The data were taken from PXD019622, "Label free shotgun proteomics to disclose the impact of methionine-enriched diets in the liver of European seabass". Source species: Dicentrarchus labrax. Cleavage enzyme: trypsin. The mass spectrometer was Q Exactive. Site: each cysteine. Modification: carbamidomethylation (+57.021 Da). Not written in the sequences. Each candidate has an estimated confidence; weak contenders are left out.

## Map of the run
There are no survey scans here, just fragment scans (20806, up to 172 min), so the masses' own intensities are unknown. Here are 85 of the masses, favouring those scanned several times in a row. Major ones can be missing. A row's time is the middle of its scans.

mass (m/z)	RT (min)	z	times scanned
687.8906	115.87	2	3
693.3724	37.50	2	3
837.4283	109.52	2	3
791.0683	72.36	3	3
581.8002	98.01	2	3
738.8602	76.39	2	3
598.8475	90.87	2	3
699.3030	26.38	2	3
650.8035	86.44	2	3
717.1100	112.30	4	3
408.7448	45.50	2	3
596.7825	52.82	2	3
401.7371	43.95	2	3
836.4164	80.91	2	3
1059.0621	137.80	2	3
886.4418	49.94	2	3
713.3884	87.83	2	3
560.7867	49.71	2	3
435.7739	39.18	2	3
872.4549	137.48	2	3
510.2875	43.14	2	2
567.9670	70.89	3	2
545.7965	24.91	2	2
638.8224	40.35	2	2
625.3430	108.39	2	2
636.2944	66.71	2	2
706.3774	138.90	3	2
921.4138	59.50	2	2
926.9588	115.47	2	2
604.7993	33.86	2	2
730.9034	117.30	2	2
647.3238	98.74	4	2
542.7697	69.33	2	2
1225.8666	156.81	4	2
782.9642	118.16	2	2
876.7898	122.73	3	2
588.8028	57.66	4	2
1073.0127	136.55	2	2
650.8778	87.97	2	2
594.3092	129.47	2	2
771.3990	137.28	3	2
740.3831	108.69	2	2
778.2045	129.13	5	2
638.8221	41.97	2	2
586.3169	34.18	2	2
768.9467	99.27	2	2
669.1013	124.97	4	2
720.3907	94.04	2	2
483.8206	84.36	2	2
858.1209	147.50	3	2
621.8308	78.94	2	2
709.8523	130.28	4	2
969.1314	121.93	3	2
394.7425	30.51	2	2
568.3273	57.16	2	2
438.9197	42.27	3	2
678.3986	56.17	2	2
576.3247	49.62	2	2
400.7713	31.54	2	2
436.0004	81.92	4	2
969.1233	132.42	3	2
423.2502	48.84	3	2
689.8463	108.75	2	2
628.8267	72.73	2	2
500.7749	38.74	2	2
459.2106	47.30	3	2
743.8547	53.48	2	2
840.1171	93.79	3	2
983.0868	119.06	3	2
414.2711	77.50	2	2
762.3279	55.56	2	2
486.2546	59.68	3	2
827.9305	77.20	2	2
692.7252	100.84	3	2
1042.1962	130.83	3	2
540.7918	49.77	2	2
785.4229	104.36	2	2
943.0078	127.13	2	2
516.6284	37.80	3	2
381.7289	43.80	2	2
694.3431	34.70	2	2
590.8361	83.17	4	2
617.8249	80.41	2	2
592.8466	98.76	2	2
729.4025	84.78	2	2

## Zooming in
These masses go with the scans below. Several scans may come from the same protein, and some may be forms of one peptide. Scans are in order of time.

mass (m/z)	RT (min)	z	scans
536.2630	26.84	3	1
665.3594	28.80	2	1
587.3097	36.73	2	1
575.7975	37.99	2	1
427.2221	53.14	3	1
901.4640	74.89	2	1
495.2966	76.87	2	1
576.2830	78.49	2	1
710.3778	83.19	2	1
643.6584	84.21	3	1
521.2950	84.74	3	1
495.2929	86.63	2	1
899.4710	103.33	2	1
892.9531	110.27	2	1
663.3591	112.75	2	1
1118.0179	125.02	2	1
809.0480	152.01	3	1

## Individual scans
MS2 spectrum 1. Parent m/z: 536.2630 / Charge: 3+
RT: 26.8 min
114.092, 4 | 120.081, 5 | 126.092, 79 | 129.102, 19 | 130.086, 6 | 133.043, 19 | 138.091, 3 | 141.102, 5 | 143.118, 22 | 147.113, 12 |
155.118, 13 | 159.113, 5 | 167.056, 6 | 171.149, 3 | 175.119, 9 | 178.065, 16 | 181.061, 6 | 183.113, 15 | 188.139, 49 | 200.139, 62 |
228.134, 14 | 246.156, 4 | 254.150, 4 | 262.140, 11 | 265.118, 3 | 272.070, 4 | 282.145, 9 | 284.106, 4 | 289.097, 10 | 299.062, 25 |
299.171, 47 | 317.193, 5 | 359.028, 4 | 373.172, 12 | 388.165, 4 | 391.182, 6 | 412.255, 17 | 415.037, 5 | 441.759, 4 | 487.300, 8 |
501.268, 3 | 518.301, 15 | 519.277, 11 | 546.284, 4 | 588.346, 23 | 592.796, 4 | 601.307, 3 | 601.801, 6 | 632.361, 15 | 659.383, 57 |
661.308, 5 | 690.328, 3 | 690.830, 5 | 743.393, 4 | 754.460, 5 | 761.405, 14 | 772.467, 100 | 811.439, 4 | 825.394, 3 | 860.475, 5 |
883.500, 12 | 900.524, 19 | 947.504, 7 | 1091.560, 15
Peak identities:
- 147.113: y_1
- 262.140: y_2
- 391.182: y_3
- 519.277: y_4
- 632.361: y_5
- 761.405: y_6
- 860.475: y_7
- 947.504: y_8
- 1091.560: y_10
- 546.284: y_10++
- 690.328: y_12++
- 228.134: b_2
- 388.165: b_3
- 129.102: y_1-H2O
- 130.086: y_1-NH3
- 373.172: y_3-H2O
- 501.268: y_4-H2O
- 743.393: y_6-H2O
- 601.307: y_11-H2O++
- 601.801: y_11-NH3++
- 200.139: a_2
- 133.043: Imm-C(cam)
- 690.830: y_12++ M+1
Best candidate: NLCQGSSVELKEDK (confidence 0.99)
Source protein: Cullin-9 (LOC127361208, A0A8P4KH06)

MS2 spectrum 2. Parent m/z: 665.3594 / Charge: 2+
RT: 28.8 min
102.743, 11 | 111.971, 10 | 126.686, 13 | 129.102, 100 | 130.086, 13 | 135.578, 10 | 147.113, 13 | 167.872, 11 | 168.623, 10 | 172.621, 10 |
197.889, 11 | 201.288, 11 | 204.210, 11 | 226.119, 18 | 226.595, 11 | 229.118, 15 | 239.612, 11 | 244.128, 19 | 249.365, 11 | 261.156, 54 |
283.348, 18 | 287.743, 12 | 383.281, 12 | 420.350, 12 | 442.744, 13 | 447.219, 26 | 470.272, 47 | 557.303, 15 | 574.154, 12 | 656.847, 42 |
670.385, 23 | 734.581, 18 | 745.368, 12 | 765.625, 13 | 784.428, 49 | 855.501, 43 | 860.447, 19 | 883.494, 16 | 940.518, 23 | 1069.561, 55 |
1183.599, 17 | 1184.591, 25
Peak identities:
- 147.113: y_1
- 261.156: y_2
- 447.219: y_4
- 860.447: y_8
- 470.272: b_4
- 557.303: b_5
- 670.385: b_6
- 784.428: b_7
- 883.494: b_8
- 940.518: b_9
- 1069.561: b_10
- 1183.599: b_11
- 129.102: y_1-H2O
- 130.086: y_1-NH3
- 244.128: y_2-NH3
- 855.501: a_8
- 656.847: precursor-NH3++
Best candidate: RVVDSLNVGENK (confidence 0.99)
Source protein: Collagen type VI alpha 3 chain (A0A8C4H2E7)

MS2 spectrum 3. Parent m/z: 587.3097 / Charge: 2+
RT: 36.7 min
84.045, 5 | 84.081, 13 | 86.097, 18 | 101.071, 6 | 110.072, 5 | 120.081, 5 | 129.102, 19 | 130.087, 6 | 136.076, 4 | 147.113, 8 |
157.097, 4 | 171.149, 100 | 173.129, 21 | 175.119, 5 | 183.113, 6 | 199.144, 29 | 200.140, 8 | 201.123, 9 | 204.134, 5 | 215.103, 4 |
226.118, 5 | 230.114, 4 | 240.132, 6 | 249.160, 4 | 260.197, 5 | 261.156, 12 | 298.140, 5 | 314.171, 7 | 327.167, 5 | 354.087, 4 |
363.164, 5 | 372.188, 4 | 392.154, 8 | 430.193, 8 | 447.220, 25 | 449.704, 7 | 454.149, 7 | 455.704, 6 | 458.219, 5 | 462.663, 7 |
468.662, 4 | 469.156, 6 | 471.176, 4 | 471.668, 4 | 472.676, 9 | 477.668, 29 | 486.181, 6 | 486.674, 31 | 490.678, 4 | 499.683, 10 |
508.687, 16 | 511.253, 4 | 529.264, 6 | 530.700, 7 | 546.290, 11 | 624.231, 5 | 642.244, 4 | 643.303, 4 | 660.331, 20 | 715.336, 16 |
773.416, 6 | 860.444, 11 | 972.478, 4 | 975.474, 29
Relative to scan 2, this peptide measures about 156.10 Da lighter. Recurring here: scan 2's y_1, y_2, y_4 and y_8. Moved by the same mass: that scan's b_4 to 314.171 (b_3 here).
Peak identities:
- 147.113: y_1
- 261.156: y_2
- 447.220: y_4
- 546.290: y_5
- 660.331: y_6
- 773.416: y_7
- 860.444: y_8
- 975.474: y_9
- 199.144: b_2
- 314.171: b_3
- 129.102: y_1-H2O
- 130.087: y_1-NH3
- 372.188: y_3-H2O
- 430.193: y_4-NH3
- 529.264: y_5-NH3
- 643.303: y_6-NH3
- 171.149: a_2
- 157.097: internal-VG
- 173.129: internal-SL-CO
- 183.113: internal-SL-H2O
- 201.123: internal-SL
- 215.103: internal-VD
- 84.045: Imm-E-H2O
- 84.081: Imm-K-NH3
- 86.097: Imm-L/I
Best candidate: VVDSLNVGENK (confidence 0.99)
Source protein: Collagen type VI alpha 3 chain (A0A8C4H2E7)

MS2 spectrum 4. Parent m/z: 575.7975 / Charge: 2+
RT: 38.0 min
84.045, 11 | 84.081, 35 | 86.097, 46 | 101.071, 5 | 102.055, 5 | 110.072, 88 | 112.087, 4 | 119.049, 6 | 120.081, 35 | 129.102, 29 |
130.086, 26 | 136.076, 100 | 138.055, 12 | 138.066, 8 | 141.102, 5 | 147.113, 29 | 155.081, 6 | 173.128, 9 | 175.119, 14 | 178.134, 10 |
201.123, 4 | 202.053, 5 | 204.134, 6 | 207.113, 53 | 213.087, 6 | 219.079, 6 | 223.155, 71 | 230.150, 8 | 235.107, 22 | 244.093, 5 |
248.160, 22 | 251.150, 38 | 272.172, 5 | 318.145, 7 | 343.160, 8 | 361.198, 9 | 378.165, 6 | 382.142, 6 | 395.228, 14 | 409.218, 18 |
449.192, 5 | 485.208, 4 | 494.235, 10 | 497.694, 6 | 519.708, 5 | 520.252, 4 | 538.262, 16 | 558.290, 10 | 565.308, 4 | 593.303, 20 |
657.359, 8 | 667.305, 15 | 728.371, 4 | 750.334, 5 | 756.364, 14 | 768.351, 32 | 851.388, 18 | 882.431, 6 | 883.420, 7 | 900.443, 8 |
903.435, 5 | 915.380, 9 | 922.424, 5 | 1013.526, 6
Peak identities:
- 147.113: y_1
- 248.160: y_2
- 395.228: y_3
- 558.290: y_4
- 657.359: y_5
- 900.443: y_7
- 1013.526: y_8
- 251.150: b_2
- 494.235: b_4
- 593.303: b_5
- 756.364: b_6
- 903.435: b_7
- 129.102: y_1-H2O
- 130.086: y_1-NH3
- 230.150: y_2-H2O
- 882.431: y_7-H2O
- 883.420: y_7-NH3
- 361.198: b_3-H2O
- 223.155: a_2
- 565.308: a_5
- 728.371: a_6
- 244.093: internal-QD
- 343.160: internal-QDV
- 378.165: internal-DVY
- 84.045: Imm-Q-NH3
- 84.081: Imm-K-NH3
- 86.097: Imm-L/I
- 101.071: Imm-Q
- 110.072: Imm-H
- 120.081: Imm-F
- 136.076: Imm-Y
Best candidate: HIQDVYFTK (confidence 0.99)
Source protein: Collagen type VI alpha 3 chain (A0A8C4H2E7)
Probable second peptide in the scan: YAM(ox)TEEFSR, charge 2, m/z 575.25; its peaks: y_1 175.119, b_2 235.107, b_3 382.142, y_3 409.218, y_4 538.262, y_5 667.305, y_6 768.351, y_7 915.380

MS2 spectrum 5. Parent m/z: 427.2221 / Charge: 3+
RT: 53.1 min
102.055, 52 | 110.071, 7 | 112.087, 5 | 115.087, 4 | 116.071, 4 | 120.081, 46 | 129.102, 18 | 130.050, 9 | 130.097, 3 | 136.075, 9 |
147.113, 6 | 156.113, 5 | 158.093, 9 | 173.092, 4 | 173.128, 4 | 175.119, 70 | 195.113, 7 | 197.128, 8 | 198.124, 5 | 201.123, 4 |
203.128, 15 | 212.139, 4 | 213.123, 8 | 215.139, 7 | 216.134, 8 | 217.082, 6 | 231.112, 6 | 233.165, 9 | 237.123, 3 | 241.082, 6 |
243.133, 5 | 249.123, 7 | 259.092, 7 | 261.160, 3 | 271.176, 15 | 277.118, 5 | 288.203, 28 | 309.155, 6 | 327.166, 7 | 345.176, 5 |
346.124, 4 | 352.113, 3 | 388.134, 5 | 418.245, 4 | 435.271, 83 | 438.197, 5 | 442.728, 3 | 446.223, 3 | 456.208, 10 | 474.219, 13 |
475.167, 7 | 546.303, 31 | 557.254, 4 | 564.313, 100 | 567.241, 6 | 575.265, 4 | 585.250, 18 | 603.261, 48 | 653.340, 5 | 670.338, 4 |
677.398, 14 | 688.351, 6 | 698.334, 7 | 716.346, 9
Peak identities:
- 175.119: y_1
- 288.203: y_2
- 435.271: y_3
- 564.313: y_4
- 677.398: y_5
- 216.134: b_2
- 345.176: b_3
- 173.092: b_3++
- 474.219: b_4
- 603.261: b_5
- 716.346: b_6
- 158.093: y_1-NH3
- 271.176: y_2-NH3
- 418.245: y_3-NH3
- 546.303: y_4-H2O
- 198.124: b_2-H2O
- 327.166: b_3-H2O
- 456.208: b_4-H2O
- 585.250: b_5-H2O
- 698.334: b_6-H2O
- 446.223: a_4
- 575.265: a_5
- 688.351: a_6
- 215.139: internal-EI-CO
- 217.082: internal-SE
- 233.165: internal-FL-CO
- 241.082: internal-EE-H2O
- 243.133: internal-EI
- 249.123: internal-EF-CO
- 259.092: internal-EE
- 261.160: internal-FL
- 277.118: internal-EF
- 346.124: internal-SEE
- 388.134: internal-EEE
- 475.167: internal-SEEE
- 102.055: Imm-E
- 112.087: Imm-R-NH3
- 120.081: Imm-F
Best candidate: KSEEEIEFLR (confidence 0.99)
Source protein: Eukaryotic translation initiation factor 3 subunit L (EIF3L, A0A8C4ETX0)

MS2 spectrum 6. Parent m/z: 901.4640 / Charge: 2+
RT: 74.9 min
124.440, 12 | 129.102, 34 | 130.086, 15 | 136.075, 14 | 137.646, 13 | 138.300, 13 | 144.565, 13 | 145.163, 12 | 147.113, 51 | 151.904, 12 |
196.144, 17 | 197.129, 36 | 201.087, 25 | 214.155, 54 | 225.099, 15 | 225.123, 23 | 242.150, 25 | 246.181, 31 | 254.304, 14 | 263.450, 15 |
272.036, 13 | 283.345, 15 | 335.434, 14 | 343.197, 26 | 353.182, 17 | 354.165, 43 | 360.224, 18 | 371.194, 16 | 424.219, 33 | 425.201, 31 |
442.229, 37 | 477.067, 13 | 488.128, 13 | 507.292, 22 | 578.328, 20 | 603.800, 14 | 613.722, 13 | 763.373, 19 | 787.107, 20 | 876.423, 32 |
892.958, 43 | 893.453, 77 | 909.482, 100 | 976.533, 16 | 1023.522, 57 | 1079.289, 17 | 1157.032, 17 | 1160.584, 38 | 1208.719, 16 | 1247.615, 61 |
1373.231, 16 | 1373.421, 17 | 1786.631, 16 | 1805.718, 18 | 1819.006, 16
Peak identities:
- 147.113: y_1
- 246.181: y_2
- 360.224: y_3
- 507.292: y_4
- 578.328: y_5
- 909.482: y_8
- 1023.522: y_9
- 1160.584: y_10
- 1247.615: y_11
- 242.150: b_2
- 371.194: b_3
- 442.229: b_4
- 893.453: b_8
- 129.102: y_1-H2O
- 130.086: y_1-NH3
- 225.123: b_2-NH3
- 353.182: b_3-H2O
- 354.165: b_3-NH3
- 424.219: b_4-H2O
- 425.201: b_4-NH3
- 876.423: b_8-NH3
- 603.800: b_11-H2O++
- 214.155: a_2
- 343.197: a_3
- 892.958: precursor-NH3++
- 201.087: internal-EA
- 225.099: internal-SH
Best candidate: QIEAISHNPSFAFNVK (confidence 0.99)
Source protein: Collagen type VI alpha 3 chain (A0A8C4H2E7)

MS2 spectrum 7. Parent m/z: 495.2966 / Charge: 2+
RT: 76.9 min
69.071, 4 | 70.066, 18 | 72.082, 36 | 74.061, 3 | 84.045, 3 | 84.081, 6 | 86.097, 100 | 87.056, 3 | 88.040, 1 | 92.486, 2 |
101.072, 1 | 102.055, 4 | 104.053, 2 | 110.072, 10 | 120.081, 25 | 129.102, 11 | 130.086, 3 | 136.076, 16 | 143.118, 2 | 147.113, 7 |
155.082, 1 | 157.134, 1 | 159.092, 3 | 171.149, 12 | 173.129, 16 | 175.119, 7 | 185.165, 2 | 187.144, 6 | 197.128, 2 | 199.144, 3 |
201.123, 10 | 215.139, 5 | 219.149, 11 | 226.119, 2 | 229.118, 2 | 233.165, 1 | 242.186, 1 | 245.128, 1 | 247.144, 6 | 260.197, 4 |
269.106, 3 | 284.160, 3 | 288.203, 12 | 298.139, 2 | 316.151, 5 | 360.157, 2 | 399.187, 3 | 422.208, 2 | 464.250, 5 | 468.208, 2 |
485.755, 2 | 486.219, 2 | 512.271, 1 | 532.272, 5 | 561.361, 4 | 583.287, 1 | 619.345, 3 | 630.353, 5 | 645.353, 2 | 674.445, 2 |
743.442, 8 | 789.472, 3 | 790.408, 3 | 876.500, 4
Peak identities:
- 147.113: y_1
- 260.197: y_2
- 561.361: y_5
- 674.445: y_6
- 789.472: y_7
- 876.500: y_8
- 201.123: b_2
- 316.151: b_3
- 129.102: y_1-H2O
- 130.086: y_1-NH3
- 242.186: y_2-H2O
- 298.139: b_3-H2O
- 173.129: a_2
- 74.061: Imm-T
- 84.081: Imm-K-NH3
- 86.097: Imm-L/I
- 88.040: Imm-D
Best candidate: ISDISTILK (confidence 0.99)
Source protein: Apolipoprotein Eb (A0A8C4DAF8)

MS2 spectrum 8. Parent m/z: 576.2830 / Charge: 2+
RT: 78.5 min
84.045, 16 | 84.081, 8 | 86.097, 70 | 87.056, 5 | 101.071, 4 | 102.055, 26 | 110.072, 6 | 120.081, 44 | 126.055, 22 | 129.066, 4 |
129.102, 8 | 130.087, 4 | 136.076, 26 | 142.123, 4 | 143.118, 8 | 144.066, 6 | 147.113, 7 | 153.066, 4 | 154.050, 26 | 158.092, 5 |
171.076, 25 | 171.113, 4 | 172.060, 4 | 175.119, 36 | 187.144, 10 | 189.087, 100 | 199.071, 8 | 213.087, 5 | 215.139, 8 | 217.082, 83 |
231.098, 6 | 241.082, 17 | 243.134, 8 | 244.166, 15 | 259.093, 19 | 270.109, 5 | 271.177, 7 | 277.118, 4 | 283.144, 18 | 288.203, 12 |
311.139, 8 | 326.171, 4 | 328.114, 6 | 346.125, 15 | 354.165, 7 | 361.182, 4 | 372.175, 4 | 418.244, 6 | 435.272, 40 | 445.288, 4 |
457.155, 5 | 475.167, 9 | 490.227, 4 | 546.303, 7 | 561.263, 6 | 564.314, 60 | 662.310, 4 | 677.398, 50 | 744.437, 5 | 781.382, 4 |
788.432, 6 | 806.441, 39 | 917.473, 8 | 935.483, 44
Relative to scan 5, the neutral mass is about 128.09 Da lighter. The peaks in common include that scan's y_1, y_2, y_3, y_4 and y_5. Moved by the same mass: scan 5's b_3 to 217.082 (b_2 here), b_4 to 346.125 (b_3 here), b_5 to 475.167 (b_4 here).
Peak identities:
- 175.119: y_1
- 288.203: y_2
- 435.272: y_3
- 564.314: y_4
- 677.398: y_5
- 806.441: y_6
- 935.483: y_7
- 217.082: b_2
- 346.125: b_3
- 475.167: b_4
- 158.092: y_1-NH3
- 271.177: y_2-NH3
- 418.244: y_3-NH3
- 546.303: y_4-H2O
- 788.432: y_6-H2O
- 917.473: y_7-H2O
- 199.071: b_2-H2O
- 328.114: b_3-H2O
- 457.155: b_4-H2O
- 189.087: a_2
- 215.139: internal-EI-CO
- 231.098: internal-EE-CO
- 241.082: internal-EE-H2O
- 243.134: internal-EI
- 259.093: internal-EE
- 277.118: internal-EF
- 354.165: internal-EEI-H2O
- 372.175: internal-EEI
- 84.045: Imm-E-H2O
- 86.097: Imm-L/I
- 102.055: Imm-E
- 120.081: Imm-F
Best candidate: SEEEIEFLR (confidence 0.99)
Source protein: Eukaryotic translation initiation factor 3 subunit L (EIF3L, A0A8C4ETX0)

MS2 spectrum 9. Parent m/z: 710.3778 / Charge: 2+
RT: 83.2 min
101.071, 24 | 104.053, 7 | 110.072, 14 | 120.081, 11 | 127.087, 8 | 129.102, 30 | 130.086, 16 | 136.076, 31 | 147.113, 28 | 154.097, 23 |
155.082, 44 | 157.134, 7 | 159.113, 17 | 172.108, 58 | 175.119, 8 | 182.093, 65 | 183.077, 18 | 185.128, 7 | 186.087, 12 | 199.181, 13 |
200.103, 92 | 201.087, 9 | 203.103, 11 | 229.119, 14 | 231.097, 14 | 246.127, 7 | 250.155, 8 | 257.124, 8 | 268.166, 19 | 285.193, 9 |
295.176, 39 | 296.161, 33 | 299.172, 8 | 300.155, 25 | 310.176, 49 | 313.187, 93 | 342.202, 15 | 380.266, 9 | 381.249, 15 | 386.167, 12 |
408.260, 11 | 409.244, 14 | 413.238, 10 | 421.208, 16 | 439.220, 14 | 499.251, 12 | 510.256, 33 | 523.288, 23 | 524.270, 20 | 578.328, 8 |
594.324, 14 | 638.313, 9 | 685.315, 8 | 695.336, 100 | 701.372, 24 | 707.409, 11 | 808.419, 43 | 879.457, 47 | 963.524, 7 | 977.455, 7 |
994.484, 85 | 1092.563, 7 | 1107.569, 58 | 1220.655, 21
Peak identities:
- 147.113: y_1
- 310.176: y_2
- 439.220: y_3
- 510.256: y_4
- 638.313: y_5
- 695.336: y_6
- 808.419: y_7
- 879.457: y_8
- 994.484: y_9
- 1107.569: y_10
- 1220.655: y_11
- 200.103: b_2
- 313.187: b_3
- 129.102: y_1-H2O
- 130.086: y_1-NH3
- 421.208: y_3-H2O
- 977.455: y_9-NH3
- 182.093: b_2-H2O
- 183.077: b_2-NH3
- 295.176: b_3-H2O
- 296.161: b_3-NH3
- 408.260: b_4-H2O
- 409.244: b_4-NH3
- 523.288: b_5-H2O
- 524.270: b_5-NH3
- 594.324: b_6-H2O
- 707.409: b_7-H2O
- 963.524: b_10-H2O
- 1092.563: b_11-H2O
- 101.071: a_1
- 172.108: a_2
- 285.193: a_3
- 701.372: precursor-H2O++
- 157.134: internal-AI-CO
- 185.128: internal-AI
- 186.087: internal-GQ
- 201.087: internal-AE
- 229.119: internal-ID
- 257.124: internal-GQA
- 299.172: internal-IGQ
- 300.155: internal-IDA
- 342.202: internal-IID
- 386.167: internal-GQAE
- 413.238: internal-AIID
- 136.076: Imm-Y
Best candidate: QAIIDAIGQAEYK (confidence 0.99)
Source protein: Collagen type VI alpha 3 chain (A0A8C4H2E7)

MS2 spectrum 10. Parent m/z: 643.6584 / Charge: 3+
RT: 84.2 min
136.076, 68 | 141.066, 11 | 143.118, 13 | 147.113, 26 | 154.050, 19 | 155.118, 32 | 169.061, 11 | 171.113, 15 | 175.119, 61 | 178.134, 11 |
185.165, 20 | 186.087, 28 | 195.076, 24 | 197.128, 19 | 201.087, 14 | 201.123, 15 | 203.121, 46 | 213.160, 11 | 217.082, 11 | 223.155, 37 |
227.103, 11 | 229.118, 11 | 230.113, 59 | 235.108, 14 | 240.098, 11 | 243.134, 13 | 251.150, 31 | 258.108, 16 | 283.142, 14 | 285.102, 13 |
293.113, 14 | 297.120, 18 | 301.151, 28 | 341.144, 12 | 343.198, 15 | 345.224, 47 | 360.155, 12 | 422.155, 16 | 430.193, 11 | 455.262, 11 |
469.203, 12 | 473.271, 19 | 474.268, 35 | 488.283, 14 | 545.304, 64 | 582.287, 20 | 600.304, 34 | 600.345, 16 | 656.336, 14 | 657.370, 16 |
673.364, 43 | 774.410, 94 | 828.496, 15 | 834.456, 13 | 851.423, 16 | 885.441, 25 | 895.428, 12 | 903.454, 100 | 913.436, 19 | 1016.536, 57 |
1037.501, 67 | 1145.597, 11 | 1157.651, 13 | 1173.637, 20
Peak identities:
- 175.119: y_1
- 345.224: y_3
- 474.268: y_4
- 545.304: y_5
- 673.364: y_6
- 774.410: y_7
- 903.454: y_8
- 1016.536: y_9
- 230.113: b_2
- 301.151: b_3
- 430.193: b_4
- 600.304: b_6
- 913.436: b_9
- 656.336: y_6-NH3
- 885.441: y_8-H2O
- 283.142: b_3-H2O
- 469.203: b_5-H2O
- 582.287: b_6-H2O
- 895.428: b_9-H2O
- 143.118: internal-GL-CO
- 171.113: internal-GL
- 186.087: internal-GQ
- 201.087: internal-AE
- 240.098: internal-AEG-H2O
- 243.134: internal-LE
- 258.108: internal-AEG
Best candidate: TQAEGLGQQLETQAEGIR (confidence 0.99)
Source protein: Apolipoprotein Eb (A0A8C4DAF8)

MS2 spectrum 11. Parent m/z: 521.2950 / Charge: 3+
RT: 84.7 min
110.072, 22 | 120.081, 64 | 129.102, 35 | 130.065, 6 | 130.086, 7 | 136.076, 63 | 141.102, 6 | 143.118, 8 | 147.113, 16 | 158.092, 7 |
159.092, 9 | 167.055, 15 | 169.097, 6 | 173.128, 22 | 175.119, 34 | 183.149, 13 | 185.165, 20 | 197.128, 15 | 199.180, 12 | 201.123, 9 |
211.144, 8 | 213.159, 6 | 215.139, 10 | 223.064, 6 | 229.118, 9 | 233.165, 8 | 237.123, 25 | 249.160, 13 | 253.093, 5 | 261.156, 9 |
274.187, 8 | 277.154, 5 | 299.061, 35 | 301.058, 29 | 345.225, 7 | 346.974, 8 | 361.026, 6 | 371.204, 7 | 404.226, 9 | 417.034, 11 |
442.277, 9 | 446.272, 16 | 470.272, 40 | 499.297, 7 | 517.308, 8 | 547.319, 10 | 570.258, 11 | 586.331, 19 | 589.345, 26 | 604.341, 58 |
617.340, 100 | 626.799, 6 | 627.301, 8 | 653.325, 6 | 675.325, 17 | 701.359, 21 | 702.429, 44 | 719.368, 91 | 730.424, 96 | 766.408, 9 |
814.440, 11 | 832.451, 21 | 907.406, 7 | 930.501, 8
Peak identities:
- 175.119: y_1
- 274.187: y_2
- 345.225: y_3
- 446.272: y_4
- 547.319: y_5
- 604.341: y_6
- 719.368: y_7
- 832.451: y_8
- 371.204: b_3
- 470.272: b_4
- 617.340: b_5
- 730.424: b_6
- 158.092: y_1-NH3
- 586.331: y_6-H2O
- 701.359: y_7-H2O
- 814.440: y_8-H2O
- 442.277: a_4
- 589.345: a_5
- 702.429: a_6
- 201.123: internal-ID-CO
- 229.118: internal-ID
- 120.081: Imm-F
Best candidate: RDVVFLIDGTTAVR (confidence 0.99)
Source protein: Collagen type VI alpha 3 chain (A0A8C4H2E7)

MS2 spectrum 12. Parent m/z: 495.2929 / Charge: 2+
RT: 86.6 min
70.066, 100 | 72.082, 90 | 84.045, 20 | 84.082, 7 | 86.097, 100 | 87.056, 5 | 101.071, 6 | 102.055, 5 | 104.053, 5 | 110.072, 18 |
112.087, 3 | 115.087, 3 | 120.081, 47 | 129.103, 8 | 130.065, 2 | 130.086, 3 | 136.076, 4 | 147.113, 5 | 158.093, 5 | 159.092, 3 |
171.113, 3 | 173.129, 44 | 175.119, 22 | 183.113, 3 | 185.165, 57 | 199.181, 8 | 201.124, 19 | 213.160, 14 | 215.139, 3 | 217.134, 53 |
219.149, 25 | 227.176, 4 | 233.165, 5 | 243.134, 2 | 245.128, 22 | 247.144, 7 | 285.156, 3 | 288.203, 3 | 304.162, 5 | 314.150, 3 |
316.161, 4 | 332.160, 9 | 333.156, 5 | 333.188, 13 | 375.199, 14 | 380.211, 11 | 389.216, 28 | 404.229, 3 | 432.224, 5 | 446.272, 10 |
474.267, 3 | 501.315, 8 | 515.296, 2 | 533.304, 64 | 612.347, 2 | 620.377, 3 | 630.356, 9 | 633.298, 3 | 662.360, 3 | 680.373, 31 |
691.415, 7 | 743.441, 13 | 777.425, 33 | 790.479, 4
Peak identities:
- 175.119: y_1
- 333.188: y_3
- 446.272: y_4
- 533.304: y_5
- 680.373: y_6
- 777.425: y_7
- 389.216: y_7++
- 213.160: b_2
- 158.093: y_1-NH3
- 316.161: y_3-NH3
- 515.296: y_5-H2O
- 662.360: y_6-H2O
- 380.211: y_7-H2O++
- 185.165: a_2
- 171.113: internal-IG
- 173.129: internal-SI-CO
- 183.113: internal-SI-H2O
- 201.124: internal-SI
- 217.134: internal-PF-CO
- 245.128: internal-PF
- 314.150: internal-PFS-H2O
- 332.160: internal-PFS
- 70.066: Imm-P
- 72.082: Imm-V
- 86.097: Imm-L/I
- 112.087: Imm-R-NH3
- 120.081: Imm-F
Best candidate: VLPFSIGTR (confidence 0.99)
Source protein: Collagen type VI alpha 3 chain (A0A8C4H2E7)

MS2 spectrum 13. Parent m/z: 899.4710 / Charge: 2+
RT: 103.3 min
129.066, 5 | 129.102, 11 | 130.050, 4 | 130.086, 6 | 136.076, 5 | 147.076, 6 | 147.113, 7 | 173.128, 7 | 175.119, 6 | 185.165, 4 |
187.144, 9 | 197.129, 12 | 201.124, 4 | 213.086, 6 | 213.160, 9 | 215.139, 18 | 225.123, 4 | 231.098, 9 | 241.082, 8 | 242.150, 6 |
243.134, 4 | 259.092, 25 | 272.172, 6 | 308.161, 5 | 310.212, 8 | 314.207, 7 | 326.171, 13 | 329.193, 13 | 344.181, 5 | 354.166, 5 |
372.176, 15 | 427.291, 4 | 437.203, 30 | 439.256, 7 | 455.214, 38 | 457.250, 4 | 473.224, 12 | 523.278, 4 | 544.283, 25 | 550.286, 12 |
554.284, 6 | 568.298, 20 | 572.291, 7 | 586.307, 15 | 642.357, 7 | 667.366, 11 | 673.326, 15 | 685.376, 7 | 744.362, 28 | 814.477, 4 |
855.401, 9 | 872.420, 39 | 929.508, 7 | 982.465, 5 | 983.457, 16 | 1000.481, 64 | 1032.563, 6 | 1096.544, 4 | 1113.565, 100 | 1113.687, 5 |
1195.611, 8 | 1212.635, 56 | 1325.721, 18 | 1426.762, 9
Peak identities:
- 175.119: y_1
- 272.172: y_2
- 329.193: y_3
- 457.250: y_4
- 544.283: y_5
- 673.326: y_6
- 744.362: y_7
- 872.420: y_8
- 1000.481: y_9
- 1113.565: y_10
- 1212.635: y_11
- 1325.721: y_12
- 1426.762: y_13
- 259.092: b_2
- 372.176: b_3
- 473.224: b_4
- 586.307: b_5
- 685.376: b_6
- 855.401: y_8-NH3
- 982.465: y_9-H2O
- 983.457: y_9-NH3
- 1096.544: y_10-NH3
- 1195.611: y_11-NH3
- 241.082: b_2-H2O
- 354.166: b_3-H2O
- 455.214: b_4-H2O
- 568.298: b_5-H2O
- 667.366: b_6-H2O
- 231.098: a_2
- 344.181: a_3
- 185.165: internal-LV-CO
- 187.144: internal-LT-CO
- 197.129: internal-LT-H2O
- 213.160: internal-LV
- 215.139: internal-LT
- 225.123: internal-EL-H2O
- 242.150: internal-LQ
- 243.134: internal-EL
- 314.207: internal-TLV
- 427.291: internal-LTLV
Best candidate: EELTLVLQQAESQGPR (confidence 0.99)
Source protein: Collagen type VI alpha 3 chain (A0A8C4H2E7)

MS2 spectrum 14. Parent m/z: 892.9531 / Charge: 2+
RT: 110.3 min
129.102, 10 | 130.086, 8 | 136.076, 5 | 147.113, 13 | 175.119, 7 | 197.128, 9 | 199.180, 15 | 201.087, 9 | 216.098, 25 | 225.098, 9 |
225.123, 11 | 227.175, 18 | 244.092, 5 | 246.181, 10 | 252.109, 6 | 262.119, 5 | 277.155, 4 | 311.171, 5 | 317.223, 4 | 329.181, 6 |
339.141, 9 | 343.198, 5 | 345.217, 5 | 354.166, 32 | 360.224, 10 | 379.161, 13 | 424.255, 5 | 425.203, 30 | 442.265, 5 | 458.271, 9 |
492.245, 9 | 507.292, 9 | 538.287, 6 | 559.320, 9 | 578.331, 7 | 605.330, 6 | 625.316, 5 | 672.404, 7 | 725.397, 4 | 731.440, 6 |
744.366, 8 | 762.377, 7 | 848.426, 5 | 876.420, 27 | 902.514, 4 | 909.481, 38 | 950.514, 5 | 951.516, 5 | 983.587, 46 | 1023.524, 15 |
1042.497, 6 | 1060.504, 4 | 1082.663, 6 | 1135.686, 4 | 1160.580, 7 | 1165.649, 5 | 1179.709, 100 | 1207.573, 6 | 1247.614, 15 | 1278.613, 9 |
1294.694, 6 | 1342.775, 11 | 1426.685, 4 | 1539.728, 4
Relative to scan 6, this peptide measures about 17.02 Da lighter. Recurring here: scan 6's y_2, y_3, y_4, y_5, y_8, y_9, y_10 and y_11. Shifted by that mass: scan 6's b_2 to 225.123, b_3 to 354.166, b_4 to 425.203, b_8 to 876.420.
Peak identities:
- 147.113: y_1
- 246.181: y_2
- 360.224: y_3
- 507.292: y_4
- 578.331: y_5
- 725.397: y_6
- 909.481: y_8
- 1023.524: y_9
- 1160.580: y_10
- 1247.614: y_11
- 225.123: b_2
- 354.166: b_3
- 425.203: b_4
- 538.287: b_5
- 625.316: b_6
- 762.377: b_7
- 876.420: b_8
- 1060.504: b_10
- 1207.573: b_11
- 1278.613: b_12
- 1539.728: b_14
- 129.102: y_1-H2O
- 130.086: y_1-NH3
- 343.198: y_3-NH3
- 744.366: b_7-H2O
- 1042.497: b_10-H2O
- 197.128: a_2
- 848.426: a_8
- 201.087: internal-EA
- 225.098: internal-SH
- 252.109: internal-HN
- 262.119: internal-FN
- 339.141: internal-SHN
Best candidate: (pyro)-QIEAISHNPSFAFNVK (confidence 0.99)
Source protein: Collagen type VI alpha 3 chain (A0A8C4H2E7)
Probable second peptide in the scan: ILSQYPVPTIITPSVR, charge 2, m/z 892.52; its peaks: y_1 175.119, b_2 227.175, b_4 442.265, y_4 458.271, y_5 559.320, b_5 605.330, y_6 672.404, y_9 983.587, y_11 1179.709, y_12 1342.775

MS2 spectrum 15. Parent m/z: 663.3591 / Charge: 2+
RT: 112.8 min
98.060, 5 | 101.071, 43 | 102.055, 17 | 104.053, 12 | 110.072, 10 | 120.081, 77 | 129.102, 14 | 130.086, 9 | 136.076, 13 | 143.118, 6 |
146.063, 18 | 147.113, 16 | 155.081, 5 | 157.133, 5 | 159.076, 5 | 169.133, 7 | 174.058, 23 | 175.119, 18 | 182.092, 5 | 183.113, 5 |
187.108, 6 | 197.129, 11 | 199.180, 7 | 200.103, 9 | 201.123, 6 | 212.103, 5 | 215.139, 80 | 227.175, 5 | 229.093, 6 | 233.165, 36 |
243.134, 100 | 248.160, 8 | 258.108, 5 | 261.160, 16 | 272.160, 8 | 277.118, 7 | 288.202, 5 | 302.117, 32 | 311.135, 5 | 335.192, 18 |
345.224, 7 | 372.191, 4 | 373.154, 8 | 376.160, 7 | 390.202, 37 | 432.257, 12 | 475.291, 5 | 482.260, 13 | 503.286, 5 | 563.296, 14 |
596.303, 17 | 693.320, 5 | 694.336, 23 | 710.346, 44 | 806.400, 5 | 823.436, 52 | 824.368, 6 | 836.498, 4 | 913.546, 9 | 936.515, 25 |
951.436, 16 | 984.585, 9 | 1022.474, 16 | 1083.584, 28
Peak identities:
- 147.113: y_1
- 248.160: y_2
- 335.192: y_3
- 482.260: y_4
- 596.303: y_5
- 710.346: y_6
- 823.436: y_7
- 936.515: y_8
- 1083.584: y_9
- 243.134: b_2
- 390.202: b_3
- 503.286: b_4
- 129.102: y_1-H2O
- 130.086: y_1-NH3
- 693.320: y_6-NH3
- 806.400: y_7-NH3
- 372.191: b_3-H2O
- 215.139: a_2
- 475.291: a_4
- 199.180: internal-LL-CO
- 227.175: internal-LL
- 229.093: internal-NN
- 233.165: internal-FL-CO
- 261.160: internal-FL
- 277.118: internal-EF
- 376.160: internal-NNF
- 102.055: Imm-E
- 120.081: Imm-F
Best candidate: LEFLLNNFSTK (confidence 0.99)
Source protein: Collagen type VI alpha 3 chain (A0A8C4H2E7)

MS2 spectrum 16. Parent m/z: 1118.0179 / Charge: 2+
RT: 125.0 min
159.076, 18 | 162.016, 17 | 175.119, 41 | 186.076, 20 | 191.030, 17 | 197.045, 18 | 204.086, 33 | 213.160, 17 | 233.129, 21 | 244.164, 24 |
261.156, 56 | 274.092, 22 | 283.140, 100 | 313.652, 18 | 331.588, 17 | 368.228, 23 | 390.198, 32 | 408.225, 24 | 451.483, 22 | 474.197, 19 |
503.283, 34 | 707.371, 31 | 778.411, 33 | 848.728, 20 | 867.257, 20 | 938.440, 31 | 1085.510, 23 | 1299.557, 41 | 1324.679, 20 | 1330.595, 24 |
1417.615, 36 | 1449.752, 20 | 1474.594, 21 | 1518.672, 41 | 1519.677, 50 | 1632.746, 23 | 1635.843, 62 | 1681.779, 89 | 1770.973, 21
Peak identities:
- 261.156: y_3
- 390.198: y_4
- 503.283: y_5
- 707.371: y_7
- 778.411: y_8
- 938.440: y_9
- 1085.510: y_10
- 1330.595: y_12
- 1417.615: y_13
- 1518.672: y_14
- 159.076: b_2
- 283.140: internal-PGQ
- 1519.677: y_14 M+1
Best candidate: SAYPGQITSNMFCAGFLEGGK (confidence 0.99)
Source protein: trypsin (LOC127366573, A0A8C4F9G2)

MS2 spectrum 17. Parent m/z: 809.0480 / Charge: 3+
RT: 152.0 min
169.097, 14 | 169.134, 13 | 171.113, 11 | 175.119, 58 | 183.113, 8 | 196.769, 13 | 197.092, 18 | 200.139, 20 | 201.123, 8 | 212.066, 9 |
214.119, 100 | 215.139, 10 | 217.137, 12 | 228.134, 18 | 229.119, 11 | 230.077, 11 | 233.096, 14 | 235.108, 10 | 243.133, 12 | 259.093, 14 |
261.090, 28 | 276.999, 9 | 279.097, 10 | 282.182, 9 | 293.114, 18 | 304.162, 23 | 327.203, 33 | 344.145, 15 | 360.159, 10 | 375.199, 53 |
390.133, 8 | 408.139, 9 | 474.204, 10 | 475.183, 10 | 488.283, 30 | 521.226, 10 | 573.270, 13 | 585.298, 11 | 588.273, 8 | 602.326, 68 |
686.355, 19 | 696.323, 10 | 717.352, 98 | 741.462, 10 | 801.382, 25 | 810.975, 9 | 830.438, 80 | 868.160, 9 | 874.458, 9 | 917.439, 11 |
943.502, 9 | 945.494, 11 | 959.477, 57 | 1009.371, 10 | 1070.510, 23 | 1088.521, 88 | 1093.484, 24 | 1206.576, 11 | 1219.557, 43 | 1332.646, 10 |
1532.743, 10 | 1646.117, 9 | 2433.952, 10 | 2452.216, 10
Peak identities:
- 175.119: y_1
- 304.162: y_2
- 375.199: y_3
- 488.283: y_4
- 602.326: y_5
- 717.352: y_6
- 830.438: y_7
- 959.477: y_8
- 1088.521: y_9
- 1219.557: y_10
- 1332.646: y_11
- 214.119: b_2
- 327.203: b_3
- 573.270: b_5
- 686.355: b_6
- 801.382: b_7
- 1093.484: b_9
- 1206.576: b_10
- 585.298: y_5-NH3
- 1070.510: y_9-H2O
- 197.092: b_2-NH3
- 200.139: internal-NI-CO
- 201.123: internal-DL-CO
- 215.139: internal-EL-CO
- 228.134: internal-NI
- 229.119: internal-DL
- 230.077: internal-DN
- 233.096: internal-ME-CO
- 243.133: internal-EL
- 259.093: internal-EE
- 261.090: internal-ME
- 279.097: internal-DY
- 293.114: internal-YE
- 344.145: internal-DLD
- 360.159: internal-IMD
- 390.133: internal-MEE
- 408.139: internal-DYE
- 474.204: internal-NIMD
- 475.183: internal-MDLD
- 521.226: internal-LDYE
Best candidate: VNIMDLDYELMEELDNIAER (confidence 0.99)
Source protein: Collagen type VI alpha 3 chain (A0A8C4H2E7)

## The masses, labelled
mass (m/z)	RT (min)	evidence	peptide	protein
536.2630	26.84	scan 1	NLCQGSSVELKEDK	Cullin-9 (A0A8P4KH06)
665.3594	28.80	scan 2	RVVDSLNVGENK	Collagen type VI alpha 3 chain (A0A8C4H2E7)
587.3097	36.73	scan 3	VVDSLNVGENK	Collagen type VI alpha 3 chain (A0A8C4H2E7)
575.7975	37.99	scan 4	HIQDVYFTK	Collagen type VI alpha 3 chain (A0A8C4H2E7)
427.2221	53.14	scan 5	KSEEEIEFLR	EIF3L
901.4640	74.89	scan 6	QIEAISHNPSFAFNVK	Collagen type VI alpha 3 chain (A0A8C4H2E7)
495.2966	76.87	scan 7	ISDISTILK	Apolipoprotein Eb (A0A8C4DAF8)
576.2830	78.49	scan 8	SEEEIEFLR	EIF3L
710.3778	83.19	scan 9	QAIIDAIGQAEYK	Collagen type VI alpha 3 chain (A0A8C4H2E7)
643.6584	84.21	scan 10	TQAEGLGQQLETQAEGIR	Apolipoprotein Eb (A0A8C4DAF8)
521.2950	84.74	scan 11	RDVVFLIDGTTAVR	Collagen type VI alpha 3 chain (A0A8C4H2E7)
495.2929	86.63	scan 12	VLPFSIGTR	Collagen type VI alpha 3 chain (A0A8C4H2E7)
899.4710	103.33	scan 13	EELTLVLQQAESQGPR	Collagen type VI alpha 3 chain (A0A8C4H2E7)
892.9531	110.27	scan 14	(pyro)-QIEAISHNPSFAFNVK	Collagen type VI alpha 3 chain (A0A8C4H2E7)
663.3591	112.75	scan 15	LEFLLNNFSTK	Collagen type VI alpha 3 chain (A0A8C4H2E7)
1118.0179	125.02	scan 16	SAYPGQITSNMFCAGFLEGGK	trypsin (A0A8C4F9G2)
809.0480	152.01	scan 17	VNIMDLDYELMEELDNIAER	Collagen type VI alpha 3 chain (A0A8C4H2E7)

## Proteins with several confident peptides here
- Scans 2, 3, 4, 6, 9, 11, 12, 13, 14, 15 and 17: 10 peptides of Collagen type VI alpha 3 chain (A0A8C4H2E7). These scans cover residues 784-799, 820-835, 861-872, 968-976, 1044-1057, 1094-1104, 1512-1524, 1537-1545 and 1818-1837 of its 2961 residues.
- Scans 5 and 8: 2 peptides of Eukaryotic translation initiation factor 3 subunit L (EIF3L, A0A8C4ETX0). These scans cover residues 207-216 of its 577 residues.
- Scans 7 and 10: 2 peptides of Apolipoprotein Eb (A0A8C4DAF8). These scans cover residues 201-227 of its 276 residues.